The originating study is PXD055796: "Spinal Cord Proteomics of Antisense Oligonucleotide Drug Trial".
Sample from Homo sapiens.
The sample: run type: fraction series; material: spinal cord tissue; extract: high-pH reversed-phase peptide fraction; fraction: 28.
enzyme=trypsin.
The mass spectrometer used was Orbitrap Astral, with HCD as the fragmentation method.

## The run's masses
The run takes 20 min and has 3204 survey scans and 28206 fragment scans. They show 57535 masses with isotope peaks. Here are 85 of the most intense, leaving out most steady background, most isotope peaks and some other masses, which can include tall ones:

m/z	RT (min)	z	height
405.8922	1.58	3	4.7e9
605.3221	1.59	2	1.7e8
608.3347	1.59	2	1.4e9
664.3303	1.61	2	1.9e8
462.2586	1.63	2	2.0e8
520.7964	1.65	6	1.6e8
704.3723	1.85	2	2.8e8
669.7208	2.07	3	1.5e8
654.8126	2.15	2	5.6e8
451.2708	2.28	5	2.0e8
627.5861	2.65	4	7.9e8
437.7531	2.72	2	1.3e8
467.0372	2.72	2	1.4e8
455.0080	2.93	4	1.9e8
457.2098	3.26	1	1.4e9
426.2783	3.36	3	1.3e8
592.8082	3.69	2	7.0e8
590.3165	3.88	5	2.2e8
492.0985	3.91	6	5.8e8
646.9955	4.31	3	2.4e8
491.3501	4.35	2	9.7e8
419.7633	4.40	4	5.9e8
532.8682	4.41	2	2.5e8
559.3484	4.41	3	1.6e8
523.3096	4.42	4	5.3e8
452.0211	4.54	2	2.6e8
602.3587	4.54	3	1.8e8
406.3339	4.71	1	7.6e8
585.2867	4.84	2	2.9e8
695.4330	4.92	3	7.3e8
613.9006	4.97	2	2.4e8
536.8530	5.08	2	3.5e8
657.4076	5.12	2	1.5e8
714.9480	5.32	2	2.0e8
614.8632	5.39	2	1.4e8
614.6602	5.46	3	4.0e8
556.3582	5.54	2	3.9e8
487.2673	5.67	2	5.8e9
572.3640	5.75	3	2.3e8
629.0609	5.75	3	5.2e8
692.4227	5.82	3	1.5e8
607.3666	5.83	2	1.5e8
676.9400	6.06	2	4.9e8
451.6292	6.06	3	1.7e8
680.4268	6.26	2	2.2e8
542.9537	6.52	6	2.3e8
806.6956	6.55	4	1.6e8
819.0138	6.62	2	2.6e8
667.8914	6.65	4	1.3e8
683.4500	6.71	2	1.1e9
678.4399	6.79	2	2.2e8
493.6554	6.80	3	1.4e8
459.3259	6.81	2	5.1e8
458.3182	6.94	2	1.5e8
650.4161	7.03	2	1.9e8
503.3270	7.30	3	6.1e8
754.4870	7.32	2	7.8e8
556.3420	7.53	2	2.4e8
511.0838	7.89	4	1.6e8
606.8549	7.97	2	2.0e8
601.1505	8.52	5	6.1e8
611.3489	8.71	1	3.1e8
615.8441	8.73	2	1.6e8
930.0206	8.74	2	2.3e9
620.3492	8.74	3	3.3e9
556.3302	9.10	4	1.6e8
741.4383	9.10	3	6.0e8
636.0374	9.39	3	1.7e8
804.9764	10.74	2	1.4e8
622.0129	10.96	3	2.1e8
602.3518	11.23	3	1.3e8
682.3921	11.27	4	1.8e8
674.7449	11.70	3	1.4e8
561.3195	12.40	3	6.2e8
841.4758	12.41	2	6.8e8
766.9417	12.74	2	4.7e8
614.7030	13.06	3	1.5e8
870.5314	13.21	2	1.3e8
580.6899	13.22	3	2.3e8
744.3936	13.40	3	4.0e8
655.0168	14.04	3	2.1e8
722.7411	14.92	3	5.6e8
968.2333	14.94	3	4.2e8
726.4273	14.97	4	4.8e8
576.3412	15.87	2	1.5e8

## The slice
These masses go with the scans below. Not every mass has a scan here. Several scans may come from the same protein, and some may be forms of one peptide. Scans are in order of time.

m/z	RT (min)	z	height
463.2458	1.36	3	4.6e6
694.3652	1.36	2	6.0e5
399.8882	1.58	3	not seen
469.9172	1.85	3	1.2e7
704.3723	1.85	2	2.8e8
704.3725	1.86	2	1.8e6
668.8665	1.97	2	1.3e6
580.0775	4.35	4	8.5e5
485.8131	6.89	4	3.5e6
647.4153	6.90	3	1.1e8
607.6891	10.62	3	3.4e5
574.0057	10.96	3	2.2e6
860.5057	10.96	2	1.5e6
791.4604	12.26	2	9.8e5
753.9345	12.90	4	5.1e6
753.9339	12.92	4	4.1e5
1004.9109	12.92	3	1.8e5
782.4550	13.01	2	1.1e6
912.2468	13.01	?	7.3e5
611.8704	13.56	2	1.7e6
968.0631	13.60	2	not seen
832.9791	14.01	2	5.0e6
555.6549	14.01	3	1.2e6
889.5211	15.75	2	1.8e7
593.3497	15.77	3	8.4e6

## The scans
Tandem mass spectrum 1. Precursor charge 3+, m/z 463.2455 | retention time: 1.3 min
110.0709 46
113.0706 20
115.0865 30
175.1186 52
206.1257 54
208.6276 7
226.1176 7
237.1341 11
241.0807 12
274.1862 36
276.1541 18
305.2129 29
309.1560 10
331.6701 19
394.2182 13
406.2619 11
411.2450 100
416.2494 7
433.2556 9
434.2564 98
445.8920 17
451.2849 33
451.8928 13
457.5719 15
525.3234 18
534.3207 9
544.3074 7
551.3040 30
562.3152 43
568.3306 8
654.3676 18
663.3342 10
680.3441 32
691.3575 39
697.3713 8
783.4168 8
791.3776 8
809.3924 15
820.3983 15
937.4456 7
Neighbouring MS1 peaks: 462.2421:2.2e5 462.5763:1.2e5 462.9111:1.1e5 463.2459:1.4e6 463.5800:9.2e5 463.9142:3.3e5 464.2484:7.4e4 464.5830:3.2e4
Candidate sequences:
  (tmtpro)-EQEER(cit)HVR, probability 90%
From: Glial fibrillary acidic protein (GFAP, P14136)
Fragment matches: 110.0709 (imm. H), 175.1186 (y1), 206.1257 (y3++), 237.1341 (internal HV), 274.1862 (y2), 276.1541 (y4-NH3++), 305.2129 (intact tag), 394.2182 (y3-NH3), 406.2619 (a1), 411.2450 (y3), 434.2564 (b1), 457.5719 (parent-NH3+++), 534.3207 (a2), 544.3074 (b2-H2O), 551.3040 (y4-NH3), 562.3152 (b2), 568.3306 (y4), 680.3441 (y5-NH3), 691.3575 (b3), 697.3713 (y5), 809.3924 (y6-NH3), 820.3983 (b4), 937.4456 (y7-NH3)

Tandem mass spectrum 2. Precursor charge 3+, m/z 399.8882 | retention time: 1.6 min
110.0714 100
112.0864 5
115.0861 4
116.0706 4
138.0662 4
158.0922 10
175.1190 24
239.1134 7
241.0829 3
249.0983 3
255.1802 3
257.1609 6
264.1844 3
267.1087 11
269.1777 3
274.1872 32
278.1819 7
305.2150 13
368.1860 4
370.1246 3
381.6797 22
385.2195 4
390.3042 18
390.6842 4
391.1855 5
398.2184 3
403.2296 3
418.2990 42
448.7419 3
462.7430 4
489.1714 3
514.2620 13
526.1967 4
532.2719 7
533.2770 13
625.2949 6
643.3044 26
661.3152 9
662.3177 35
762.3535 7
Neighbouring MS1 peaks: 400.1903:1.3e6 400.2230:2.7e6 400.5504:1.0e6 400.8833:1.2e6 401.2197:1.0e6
Candidate sequences:
  (tmtpro)-IHE(-h2o)EEVR, probability 70%
  (tmtpro)-IHEE(-h2o)EVR, probability 15%
Positional isomers that this scan does not fully resolve.
From: Glial fibrillary acidic protein (GFAP, P14136)
Fragment matches for the first candidate: 110.0714 (imm. H), 112.0864 (imm. R-NH3), 158.0922 (y1-NH3), 175.1190 (y1), 241.0829 (internal E(-h2o)E), 249.0983 (internal HE(-h2o)), 257.1609 (y2-NH3), 269.1777 (b2-H2O++), 274.1872 (y2), 278.1819 (b2++), 305.2150 (intact tag), 370.1246 (internal E(-h2o)EE), 381.6797 (y6-H2O++), 385.2195 (y3-H2O), 390.3042 (a1), 390.6842 (y6++), 398.2184 (b4++), 403.2296 (y3), 418.2990 (b1), 462.7430 (b5++), 514.2620 (y4-H2O), 532.2719 (y4), 625.2949 (y5-H2O), 643.3044 (y5), 762.3535 (y6-H2O)

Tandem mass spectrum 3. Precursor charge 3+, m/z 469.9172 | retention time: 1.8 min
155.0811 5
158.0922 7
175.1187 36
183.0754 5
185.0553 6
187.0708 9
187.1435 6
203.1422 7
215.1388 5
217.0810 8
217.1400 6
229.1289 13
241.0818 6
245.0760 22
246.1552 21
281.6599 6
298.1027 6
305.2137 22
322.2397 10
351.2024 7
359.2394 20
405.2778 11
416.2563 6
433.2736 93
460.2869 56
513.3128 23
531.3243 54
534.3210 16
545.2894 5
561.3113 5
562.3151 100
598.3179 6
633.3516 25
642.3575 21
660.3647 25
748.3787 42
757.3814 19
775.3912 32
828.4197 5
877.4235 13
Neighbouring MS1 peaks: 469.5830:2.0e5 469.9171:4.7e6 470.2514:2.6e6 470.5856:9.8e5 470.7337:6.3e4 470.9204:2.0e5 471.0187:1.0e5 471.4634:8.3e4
Candidate sequences:
  (tmtpro)-QEADEATLAR, probability 99%
From: Glial fibrillary acidic protein (GFAP, P14136)
Fragment matches: 158.0922 (y1-NH3), 175.1187 (y1), 187.0708 (internal AD), 187.1435 (internal TL-CO), 215.1388 (internal TL), 217.0810 (internal DE-CO), 229.1289 (y2-NH3), 245.0760 (internal DE), 246.1552 (y2), 305.2137 (intact tag), 359.2394 (y3), 405.2778 (a1), 433.2736 (b1), 460.2869 (y4), 513.3128 (y5-H2O), 531.3243 (y5), 534.3210 (a2), 545.2894 (b2-NH3), 562.3151 (b2), 633.3516 (b3), 642.3575 (y6-H2O), 660.3647 (y6), 748.3787 (b4), 757.3814 (y7-H2O), 775.3912 (y7), 828.4197 (y8-H2O), 877.4235 (b5)

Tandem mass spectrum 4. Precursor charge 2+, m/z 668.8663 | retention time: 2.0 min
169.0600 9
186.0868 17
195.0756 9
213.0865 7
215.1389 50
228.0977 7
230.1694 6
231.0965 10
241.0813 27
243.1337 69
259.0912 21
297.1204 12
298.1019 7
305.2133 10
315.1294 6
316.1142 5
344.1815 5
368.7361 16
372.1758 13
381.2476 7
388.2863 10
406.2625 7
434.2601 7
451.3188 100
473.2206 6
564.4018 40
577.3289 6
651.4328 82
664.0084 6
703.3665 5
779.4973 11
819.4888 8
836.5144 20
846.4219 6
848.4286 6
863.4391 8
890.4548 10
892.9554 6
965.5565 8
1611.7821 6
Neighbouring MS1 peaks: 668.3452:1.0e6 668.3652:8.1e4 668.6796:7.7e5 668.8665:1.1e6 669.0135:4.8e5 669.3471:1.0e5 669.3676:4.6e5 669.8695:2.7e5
Candidate sequences:
  LEEEGQSLK(tmtpro), probability 99%
From: Glial fibrillary acidic protein (GFAP, P14136)
Fragment matches: 186.0868 (internal GQ), 215.1389 (a2), 231.0965 (internal EE-CO), 241.0813 (internal EE-H2O), 243.1337 (b2), 259.0912 (internal EE), 297.1204 (internal EGQ-H2O), 298.1019 (internal EEG-H2O), 305.2133 (intact tag), 315.1294 (internal EGQ), 316.1142 (internal EEG), 344.1815 (a3), 372.1758 (b3), 381.2476 (y4-H2O++), 451.3188 (y1), 564.4018 (y2), 651.4328 (y3), 779.4973 (y4), 819.4888 (y5-NH3), 836.5144 (y5), 965.5565 (y6)

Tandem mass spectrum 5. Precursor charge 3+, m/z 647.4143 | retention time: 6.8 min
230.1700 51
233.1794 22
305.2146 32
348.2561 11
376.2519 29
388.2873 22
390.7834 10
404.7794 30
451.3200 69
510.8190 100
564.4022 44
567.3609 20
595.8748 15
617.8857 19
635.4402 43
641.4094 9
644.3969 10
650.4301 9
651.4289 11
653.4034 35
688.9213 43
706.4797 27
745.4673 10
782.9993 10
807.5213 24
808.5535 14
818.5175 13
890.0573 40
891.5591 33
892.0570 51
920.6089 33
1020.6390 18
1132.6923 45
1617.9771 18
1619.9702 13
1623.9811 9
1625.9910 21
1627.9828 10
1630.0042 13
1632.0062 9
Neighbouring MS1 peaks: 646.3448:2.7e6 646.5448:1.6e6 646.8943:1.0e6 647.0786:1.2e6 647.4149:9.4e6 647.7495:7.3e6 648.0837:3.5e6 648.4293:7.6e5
Candidate sequences:
  (tmtpro)-AK(tmtpro)PDLTAALK(tmtpro), probability 99%
From: Glial fibrillary acidic protein (GFAP, P14136)
Fragment matches: 305.2146 (intact tag), 348.2561 (a1), 376.2519 (b1), 404.7794 (b2++), 451.3200 (y1), 510.8190 (b4++), 564.4022 (y2), 567.3609 (b5++), 617.8857 (b6++), 635.4402 (y3), 641.4094 (parent-H2O+++), 644.3969 (b7-H2O++), 653.4034 (b7++), 688.9213 (b8++), 706.4797 (y4), 745.4673 (b9++), 782.9993 (y9++), 807.5213 (y5), 808.5535 (b2), 920.6089 (y6), 1020.6390 (b4), 1132.6923 (y8)

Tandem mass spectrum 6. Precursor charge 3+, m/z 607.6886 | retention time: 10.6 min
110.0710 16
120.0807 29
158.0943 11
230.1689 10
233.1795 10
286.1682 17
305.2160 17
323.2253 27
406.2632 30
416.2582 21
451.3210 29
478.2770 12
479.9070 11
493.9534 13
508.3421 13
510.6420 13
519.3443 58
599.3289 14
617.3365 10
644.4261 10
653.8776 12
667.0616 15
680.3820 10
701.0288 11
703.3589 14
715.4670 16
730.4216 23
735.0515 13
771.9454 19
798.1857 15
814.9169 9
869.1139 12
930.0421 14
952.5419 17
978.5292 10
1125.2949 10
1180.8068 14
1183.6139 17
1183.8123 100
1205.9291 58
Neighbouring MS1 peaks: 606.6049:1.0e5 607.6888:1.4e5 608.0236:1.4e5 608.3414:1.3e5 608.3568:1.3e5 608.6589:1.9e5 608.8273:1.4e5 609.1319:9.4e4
Candidate sequences:
  (tmtpro)-TIPVQTFSNLQIR, probability 99%
From: Glial fibrillary acidic protein (GFAP, P14136)
Fragment matches: 120.0807 (imm. F), 158.0943 (y1-NH3), 305.2160 (intact tag), 406.2632 (b1), 416.2582 (y3), 519.3443 (b2), 715.4670 (b4), 730.4216 (y6), 978.5292 (y8)

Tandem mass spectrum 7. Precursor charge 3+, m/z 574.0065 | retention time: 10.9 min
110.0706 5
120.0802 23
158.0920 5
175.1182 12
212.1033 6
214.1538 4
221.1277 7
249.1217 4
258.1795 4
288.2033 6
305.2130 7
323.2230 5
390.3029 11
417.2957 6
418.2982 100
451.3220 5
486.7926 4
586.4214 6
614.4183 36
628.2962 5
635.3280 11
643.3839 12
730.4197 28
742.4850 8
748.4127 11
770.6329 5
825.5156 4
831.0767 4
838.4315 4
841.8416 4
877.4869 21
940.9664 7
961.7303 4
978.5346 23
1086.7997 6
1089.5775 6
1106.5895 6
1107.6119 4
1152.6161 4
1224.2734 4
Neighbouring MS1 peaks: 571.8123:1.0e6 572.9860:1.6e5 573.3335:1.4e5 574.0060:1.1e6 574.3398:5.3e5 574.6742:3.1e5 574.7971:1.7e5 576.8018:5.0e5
Compared with scan 6, this peptide measures about 101.05 Da lighter. The peaks in common include that scan's y6 and y8. Shifted by that mass: scan 6's b2 to 418.2982 (b1 here), b4 to 614.4183 (b3 here).
Candidate sequences:
  (tmtpro)-IPVQTFSNLQIR, probability 99%
From: Glial fibrillary acidic protein (GFAP, P14136)
Fragment matches: 120.0802 (imm. F), 158.0920 (y1-NH3), 175.1182 (y1), 221.1277 (internal TF-CO), 249.1217 (internal TF), 288.2033 (y2), 305.2130 (intact tag), 390.3029 (a1), 418.2982 (b1), 586.4214 (a3), 614.4183 (b3), 643.3839 (y5), 730.4197 (y6), 742.4850 (b4), 825.5156 (b5-H2O), 877.4869 (y7), 978.5346 (y8), 1089.5775 (y9-NH3), 1106.5895 (y9)

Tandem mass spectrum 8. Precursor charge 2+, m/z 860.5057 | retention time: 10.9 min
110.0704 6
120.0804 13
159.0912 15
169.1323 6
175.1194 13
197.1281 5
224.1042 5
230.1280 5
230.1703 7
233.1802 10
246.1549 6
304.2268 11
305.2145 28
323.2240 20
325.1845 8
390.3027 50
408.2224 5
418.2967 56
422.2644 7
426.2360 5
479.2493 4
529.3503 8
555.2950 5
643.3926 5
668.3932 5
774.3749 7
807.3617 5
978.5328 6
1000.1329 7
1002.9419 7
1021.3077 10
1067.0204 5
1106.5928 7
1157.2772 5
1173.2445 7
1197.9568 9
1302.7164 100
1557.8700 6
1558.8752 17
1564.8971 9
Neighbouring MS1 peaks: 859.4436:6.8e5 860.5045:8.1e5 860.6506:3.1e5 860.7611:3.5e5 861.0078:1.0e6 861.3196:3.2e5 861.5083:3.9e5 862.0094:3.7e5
The same neutral mass as scan 7, in a different charge state and at about the same time. Recurring here: scan 7's b1, y1, y5, y8 and y9.
Candidate sequences:
  (tmtpro)-IPVQTFSNLQIR, probability 99%
From: Glial fibrillary acidic protein (GFAP, P14136)
Fragment matches: 120.0804 (imm. F), 169.1323 (internal PV-CO), 175.1194 (y1), 197.1281 (internal PV), 305.2145 (intact tag), 325.1845 (internal PVQ), 390.3027 (a1), 418.2967 (b1), 426.2360 (internal PVQT), 529.3503 (y4), 643.3926 (y5), 978.5328 (y8), 1106.5928 (y9), 1302.7164 (y11)

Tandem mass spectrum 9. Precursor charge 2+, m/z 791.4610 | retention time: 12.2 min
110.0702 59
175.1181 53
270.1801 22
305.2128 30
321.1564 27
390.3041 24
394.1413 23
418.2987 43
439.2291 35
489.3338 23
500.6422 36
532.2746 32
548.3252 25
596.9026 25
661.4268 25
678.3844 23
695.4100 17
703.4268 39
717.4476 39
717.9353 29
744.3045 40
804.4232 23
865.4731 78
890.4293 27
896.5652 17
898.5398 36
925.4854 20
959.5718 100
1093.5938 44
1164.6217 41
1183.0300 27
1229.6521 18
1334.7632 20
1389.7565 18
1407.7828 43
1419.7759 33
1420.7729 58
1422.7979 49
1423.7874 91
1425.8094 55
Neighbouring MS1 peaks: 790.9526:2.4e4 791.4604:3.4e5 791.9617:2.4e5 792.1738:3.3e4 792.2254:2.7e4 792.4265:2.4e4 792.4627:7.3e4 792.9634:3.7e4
Candidate sequences:
  (tmtpro)-LALDIEIATYR, probability 55%
  (tmtpro)-LALDLEIATYR, probability 40%
Mass alone cannot separate the I and L versions.
From: Glial fibrillary acidic protein (GFAP, P14136) (or a close relative)
Fragment matches for the first candidate: 175.1181 (y1), 305.2128 (intact tag), 321.1564 (y2-NH3), 390.3041 (a1), 418.2987 (b1), 439.2291 (y3), 489.3338 (b2), 717.4476 (b4), 865.4731 (y7), 959.5718 (b6), 1093.5938 (y9), 1164.6217 (y10), 1407.7828 (b10)

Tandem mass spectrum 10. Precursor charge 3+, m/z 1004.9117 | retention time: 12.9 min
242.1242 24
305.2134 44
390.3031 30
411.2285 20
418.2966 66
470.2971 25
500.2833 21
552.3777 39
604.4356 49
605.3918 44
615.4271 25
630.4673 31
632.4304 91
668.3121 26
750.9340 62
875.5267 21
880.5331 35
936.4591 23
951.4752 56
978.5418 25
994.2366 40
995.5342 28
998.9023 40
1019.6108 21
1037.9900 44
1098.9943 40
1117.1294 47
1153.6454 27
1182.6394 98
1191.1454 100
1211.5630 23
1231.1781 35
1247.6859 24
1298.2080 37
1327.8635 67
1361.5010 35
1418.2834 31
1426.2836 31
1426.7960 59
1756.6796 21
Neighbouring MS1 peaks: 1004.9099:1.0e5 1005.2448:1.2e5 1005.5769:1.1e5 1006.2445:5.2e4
Candidate sequences:
  (tmtpro)-ITIPVQTFSNLQIRETSLDTK(tmtpro), probability 90%
From: Glial fibrillary acidic protein (GFAP, P14136)
Fragment matches: 305.2134 (intact tag), 390.3031 (a1), 418.2966 (b1), 500.2833 (internal IRET), 552.3777 (y2), 604.4356 (a3), 632.4304 (b3), 978.5418 (y14++), 998.9023 (parent-H2O+++), 1117.1294 (b17++), 1182.6394 (y18-NH3++), 1191.1454 (y18++), 1231.1781 (b19++), 1247.6859 (y19++), 1298.2080 (y20++)

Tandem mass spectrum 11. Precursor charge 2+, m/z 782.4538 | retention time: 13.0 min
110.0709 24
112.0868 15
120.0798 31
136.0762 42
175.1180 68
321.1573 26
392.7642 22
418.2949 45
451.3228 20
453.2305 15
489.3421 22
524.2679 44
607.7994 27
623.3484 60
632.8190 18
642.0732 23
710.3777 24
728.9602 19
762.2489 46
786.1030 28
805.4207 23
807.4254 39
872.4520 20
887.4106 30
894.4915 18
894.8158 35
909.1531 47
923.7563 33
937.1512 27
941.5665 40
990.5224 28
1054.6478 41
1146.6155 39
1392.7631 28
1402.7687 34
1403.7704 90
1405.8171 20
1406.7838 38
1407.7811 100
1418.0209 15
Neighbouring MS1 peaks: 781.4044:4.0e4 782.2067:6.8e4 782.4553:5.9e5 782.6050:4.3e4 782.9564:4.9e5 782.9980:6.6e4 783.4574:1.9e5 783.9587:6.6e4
Candidate sequences:
  (tmtpro)-LALD(-h2o)IEIATYR, probability 40%
  (tmtpro)-LALDIE(-h2o)IATYR, probability 30%
  (tmtpro)-LALD(-h2o)LEIATYR, probability 15%
From: Glial fibrillary acidic protein (GFAP, P14136) (or a close relative)
Fragment matches for the first candidate: 112.0868 (imm. R-NH3), 136.0762 (imm. Y), 175.1180 (y1), 321.1573 (y2-NH3), 418.2949 (b1), 489.3421 (b2), 623.3484 (y5), 941.5665 (b6), 1054.6478 (b7), 1146.6155 (y10)

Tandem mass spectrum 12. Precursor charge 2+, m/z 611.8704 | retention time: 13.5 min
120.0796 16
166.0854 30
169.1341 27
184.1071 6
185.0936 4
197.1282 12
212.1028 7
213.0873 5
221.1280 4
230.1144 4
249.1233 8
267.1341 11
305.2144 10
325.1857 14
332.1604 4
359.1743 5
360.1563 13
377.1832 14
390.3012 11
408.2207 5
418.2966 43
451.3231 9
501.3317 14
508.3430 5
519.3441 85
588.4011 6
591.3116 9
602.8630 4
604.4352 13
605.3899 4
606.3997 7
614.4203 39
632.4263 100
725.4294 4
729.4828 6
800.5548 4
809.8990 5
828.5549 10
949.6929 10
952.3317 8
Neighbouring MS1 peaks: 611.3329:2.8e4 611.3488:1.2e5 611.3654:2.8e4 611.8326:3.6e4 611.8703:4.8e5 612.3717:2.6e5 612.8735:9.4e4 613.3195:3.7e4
Candidate sequences:
  (tmtpro)-ITIPVQTF, probability 99%
From: Glial fibrillary acidic protein (GFAP, P14136)
Fragment matches: 120.0796 (imm. F), 166.0854 (y1), 169.1341 (internal PV-CO), 197.1282 (internal PV), 212.1028 (internal QT-H2O), 230.1144 (internal QT), 249.1233 (y2-H2O), 267.1341 (y2), 305.2144 (intact tag), 325.1857 (internal PVQ), 377.1832 (y3-H2O), 390.3012 (a1), 418.2966 (b1), 501.3317 (b2-H2O), 519.3441 (b2), 591.3116 (y5), 602.8630 (parent-H2O++), 604.4352 (a3), 614.4203 (b3-H2O), 632.4263 (b3), 729.4828 (b4), 800.5548 (a5), 828.5549 (b5)

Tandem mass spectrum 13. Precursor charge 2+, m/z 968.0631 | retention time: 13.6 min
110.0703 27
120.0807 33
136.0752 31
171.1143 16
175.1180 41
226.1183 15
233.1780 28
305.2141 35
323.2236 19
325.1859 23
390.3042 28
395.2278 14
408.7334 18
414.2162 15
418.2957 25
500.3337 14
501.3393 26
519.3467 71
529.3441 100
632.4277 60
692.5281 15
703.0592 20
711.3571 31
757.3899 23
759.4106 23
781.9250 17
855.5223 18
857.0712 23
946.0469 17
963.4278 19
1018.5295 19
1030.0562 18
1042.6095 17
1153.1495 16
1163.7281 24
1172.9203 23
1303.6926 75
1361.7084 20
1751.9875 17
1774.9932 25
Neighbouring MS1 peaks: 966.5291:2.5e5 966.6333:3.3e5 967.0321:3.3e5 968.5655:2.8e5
Relative to scan 8, the neutral mass is about 215.11 Da heavier. Recurring here: scan 8's b1, y1 and y4.
Candidate sequences:
  (tmtpro)-ITIPVQTFSN(deam)LQIR, probability 60%
  something else, probability 40%
From: Glial fibrillary acidic protein (GFAP, P14136), if the peptide is right
Fragment matches: 120.0807 (imm. F), 175.1180 (y1), 305.2141 (intact tag), 325.1859 (internal PVQ), 390.3042 (a1), 418.2957 (b1), 519.3467 (b2), 529.3441 (y4), 632.4277 (b3), 759.4106 (y13++), 1303.6926 (y11)

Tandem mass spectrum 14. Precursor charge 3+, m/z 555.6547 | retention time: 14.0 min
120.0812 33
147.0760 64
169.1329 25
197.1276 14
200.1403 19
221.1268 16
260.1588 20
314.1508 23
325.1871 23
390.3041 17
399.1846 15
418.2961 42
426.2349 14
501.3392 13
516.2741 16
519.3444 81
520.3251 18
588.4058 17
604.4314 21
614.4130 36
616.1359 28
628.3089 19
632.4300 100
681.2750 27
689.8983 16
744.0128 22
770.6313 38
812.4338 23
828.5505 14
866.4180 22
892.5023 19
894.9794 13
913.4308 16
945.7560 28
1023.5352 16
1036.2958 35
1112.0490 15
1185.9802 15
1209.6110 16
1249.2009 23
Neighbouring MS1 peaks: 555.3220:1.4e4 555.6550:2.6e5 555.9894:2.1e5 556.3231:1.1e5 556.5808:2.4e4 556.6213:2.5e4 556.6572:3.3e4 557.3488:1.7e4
Against scan 12, the neutral mass is about 442.22 Da heavier. The peaks in common include scan 12's b1, b2, b3 and b5.
Candidate sequences:
  (tmtpro)-ITIPVQTFSNLQ, probability 99%
From: Glial fibrillary acidic protein (GFAP, P14136)
Fragment matches: 120.0812 (imm. F), 147.0760 (y1), 169.1329 (internal PV-CO), 197.1276 (internal PV), 260.1588 (y2), 325.1871 (internal PVQ), 390.3041 (a1), 418.2961 (b1), 426.2349 (internal PVQT), 501.3392 (b2-H2O), 519.3444 (b2), 604.4314 (a3), 614.4130 (b3-H2O), 632.4300 (b3), 828.5505 (b5)

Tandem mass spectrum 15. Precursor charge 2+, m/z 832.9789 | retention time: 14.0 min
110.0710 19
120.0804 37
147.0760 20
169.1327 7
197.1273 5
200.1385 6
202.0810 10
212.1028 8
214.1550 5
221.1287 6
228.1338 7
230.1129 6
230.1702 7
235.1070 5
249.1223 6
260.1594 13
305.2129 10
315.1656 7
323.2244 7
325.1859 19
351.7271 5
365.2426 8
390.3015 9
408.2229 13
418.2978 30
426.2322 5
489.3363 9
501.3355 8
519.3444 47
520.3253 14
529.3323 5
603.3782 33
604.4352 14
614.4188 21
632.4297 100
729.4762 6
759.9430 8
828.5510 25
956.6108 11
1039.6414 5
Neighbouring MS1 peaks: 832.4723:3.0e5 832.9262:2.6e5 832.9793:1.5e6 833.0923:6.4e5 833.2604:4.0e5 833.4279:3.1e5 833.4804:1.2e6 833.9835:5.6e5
Same neutral mass as scan 14, in a different charge state and at about the same time. Recurring here: scan 14's b1, b2, b3, b5, y1 and y2.
Candidate sequences:
  (tmtpro)-ITIPVQTFSNLQ, probability 99%
From: Glial fibrillary acidic protein (GFAP, P14136)
Fragment matches: 120.0804 (imm. F), 147.0760 (y1), 169.1327 (internal PV-CO), 197.1273 (internal PV), 200.1385 (internal VQ-CO), 202.0810 (internal SN), 212.1028 (internal QT-H2O), 221.1287 (internal TF-CO), 228.1338 (internal VQ), 230.1129 (internal QT), 235.1070 (internal FS), 249.1223 (internal TF), 260.1594 (y2), 305.2129 (intact tag), 315.1656 (internal SNL), 325.1859 (internal PVQ), 390.3015 (a1), 418.2978 (b1), 426.2322 (internal PVQT), 501.3355 (b2-H2O), 519.3444 (b2), 604.4352 (a3), 614.4188 (b3-H2O), 632.4297 (b3), 729.4762 (b4), 828.5510 (b5), 956.6108 (b6), 1039.6414 (b7-H2O)

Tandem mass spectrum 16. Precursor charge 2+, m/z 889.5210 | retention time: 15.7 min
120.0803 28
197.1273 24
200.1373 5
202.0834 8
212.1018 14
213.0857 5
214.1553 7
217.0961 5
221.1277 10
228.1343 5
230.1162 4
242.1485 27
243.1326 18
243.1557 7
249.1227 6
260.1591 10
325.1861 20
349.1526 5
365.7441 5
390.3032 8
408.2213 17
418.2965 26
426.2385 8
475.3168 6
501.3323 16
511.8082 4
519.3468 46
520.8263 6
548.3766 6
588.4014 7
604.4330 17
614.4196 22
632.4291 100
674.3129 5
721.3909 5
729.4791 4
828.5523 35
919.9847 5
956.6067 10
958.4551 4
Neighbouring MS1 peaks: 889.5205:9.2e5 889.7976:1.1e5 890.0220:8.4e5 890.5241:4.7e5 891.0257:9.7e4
Compared with scan 15, this peptide measures about 113.08 Da heavier. Recurring here: scan 15's b1, b2, b3, b4, b5 and b6. Moved by the same mass: that scan's y1 to 260.1591 (y2 here).
Candidate sequences:
  (tmtpro)-ITIPVQTFSNLQI, probability 99%
From: Glial fibrillary acidic protein (GFAP, P14136)
Fragment matches: 120.0803 (imm. F), 197.1273 (internal PV), 200.1373 (internal VQ-CO), 202.0834 (internal SN), 221.1277 (internal TF-CO), 228.1343 (internal VQ), 242.1485 (y2-H2O), 243.1326 (y2-NH3), 249.1227 (internal TF), 260.1591 (y2), 325.1861 (internal PVQ), 349.1526 (internal FSN), 390.3032 (a1), 418.2965 (b1), 501.3323 (b2-H2O), 519.3468 (b2), 604.4330 (a3), 614.4196 (b3-H2O), 632.4291 (b3), 721.3909 (y6), 729.4791 (b4), 828.5523 (b5), 956.6067 (b6)

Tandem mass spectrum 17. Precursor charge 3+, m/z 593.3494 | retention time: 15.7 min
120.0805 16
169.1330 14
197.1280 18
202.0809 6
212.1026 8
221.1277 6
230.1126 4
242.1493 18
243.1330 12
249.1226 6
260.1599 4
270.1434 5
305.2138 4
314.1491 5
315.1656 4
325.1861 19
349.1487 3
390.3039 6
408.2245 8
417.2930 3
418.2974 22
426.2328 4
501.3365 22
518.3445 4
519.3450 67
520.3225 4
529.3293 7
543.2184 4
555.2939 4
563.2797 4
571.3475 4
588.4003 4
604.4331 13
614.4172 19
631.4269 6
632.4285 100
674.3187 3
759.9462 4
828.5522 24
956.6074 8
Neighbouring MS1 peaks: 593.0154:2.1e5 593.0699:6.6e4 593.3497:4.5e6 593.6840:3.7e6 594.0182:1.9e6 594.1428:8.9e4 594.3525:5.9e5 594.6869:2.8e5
The same neutral mass as scan 16, in a different charge state and at about the same time. Shared peaks include scan 16's b1, b2, b3, b5, b6 and y2.
Candidate sequences:
  (tmtpro)-ITIPVQTFSNLQI, probability 99%
From: Glial fibrillary acidic protein (GFAP, P14136)
Fragment matches: 120.0805 (imm. F), 169.1330 (internal PV-CO), 197.1280 (internal PV), 202.0809 (internal SN), 212.1026 (internal QT-H2O), 221.1277 (internal TF-CO), 230.1126 (internal QT), 242.1493 (y2-H2O), 243.1330 (y2-NH3), 249.1226 (internal TF), 260.1599 (y2), 305.2138 (intact tag), 315.1656 (internal SNL), 325.1861 (internal PVQ), 349.1487 (internal FSN), 390.3039 (a1), 418.2974 (b1), 426.2328 (internal PVQT), 501.3365 (b2-H2O), 519.3450 (b2), 604.4331 (a3), 614.4172 (b3-H2O), 632.4285 (b3), 828.5522 (b5), 956.6074 (b6)

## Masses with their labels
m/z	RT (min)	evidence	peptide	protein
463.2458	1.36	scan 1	(tmtpro)-EQEER(cit)HVR	GFAP
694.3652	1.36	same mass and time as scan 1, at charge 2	(tmtpro)-EQEER(cit)HVR	GFAP
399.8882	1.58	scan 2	(tmtpro)-IHE(-h2o)EEVR (site uncertain)	GFAP
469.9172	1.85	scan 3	(tmtpro)-QEADEATLAR	GFAP
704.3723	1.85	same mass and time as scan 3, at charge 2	(tmtpro)-QEADEATLAR	GFAP
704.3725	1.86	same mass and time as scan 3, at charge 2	(tmtpro)-QEADEATLAR	GFAP
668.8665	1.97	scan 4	LEEEGQSLK(tmtpro)	GFAP
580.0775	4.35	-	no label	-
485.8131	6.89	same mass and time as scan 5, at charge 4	(tmtpro)-AK(tmtpro)PDLTAALK(tmtpro)	GFAP
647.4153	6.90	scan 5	(tmtpro)-AK(tmtpro)PDLTAALK(tmtpro)	GFAP
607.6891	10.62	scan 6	(tmtpro)-TIPVQTFSNLQIR	GFAP
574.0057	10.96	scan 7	(tmtpro)-IPVQTFSNLQIR	GFAP
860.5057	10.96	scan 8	(tmtpro)-IPVQTFSNLQIR	GFAP
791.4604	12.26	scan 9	(tmtpro)-LALDIEIATYR (I or L uncertain)	GFAP (or a close relative)
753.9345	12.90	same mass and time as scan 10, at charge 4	(tmtpro)-ITIPVQTFSNLQIRETSLDTK(tmtpro)	GFAP
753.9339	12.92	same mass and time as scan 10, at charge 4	(tmtpro)-ITIPVQTFSNLQIRETSLDTK(tmtpro)	GFAP
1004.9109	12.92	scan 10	(tmtpro)-ITIPVQTFSNLQIRETSLDTK(tmtpro)	GFAP
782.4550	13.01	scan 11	(tmtpro)-LALD(-h2o)IEIATYR (site uncertain)	GFAP (or a close relative)
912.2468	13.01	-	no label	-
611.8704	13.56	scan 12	(tmtpro)-ITIPVQTF	GFAP
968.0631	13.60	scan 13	(tmtpro)-ITIPVQTFSN(deam)LQIR (uncertain)	GFAP, if the peptide is right
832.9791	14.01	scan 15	(tmtpro)-ITIPVQTFSNLQ	GFAP
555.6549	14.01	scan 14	(tmtpro)-ITIPVQTFSNLQ	GFAP
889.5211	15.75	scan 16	(tmtpro)-ITIPVQTFSNLQI	GFAP
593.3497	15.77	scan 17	(tmtpro)-ITIPVQTFSNLQI	GFAP

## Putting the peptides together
- Scans 1, 2, 3, 4, 5, 6, 7, 8, 9, 10, 11, 12, 14, 15, 16 and 17: 12 peptides of Glial fibrillary acidic protein (GFAP, P14136). These scans cover residues 174-183, 203-209, 227-236, 312-319, 331-339, 357-367 and 377-397 of its 432 residues. 1 of the peptides could also come from a close relative. Scan 13 may belong here too.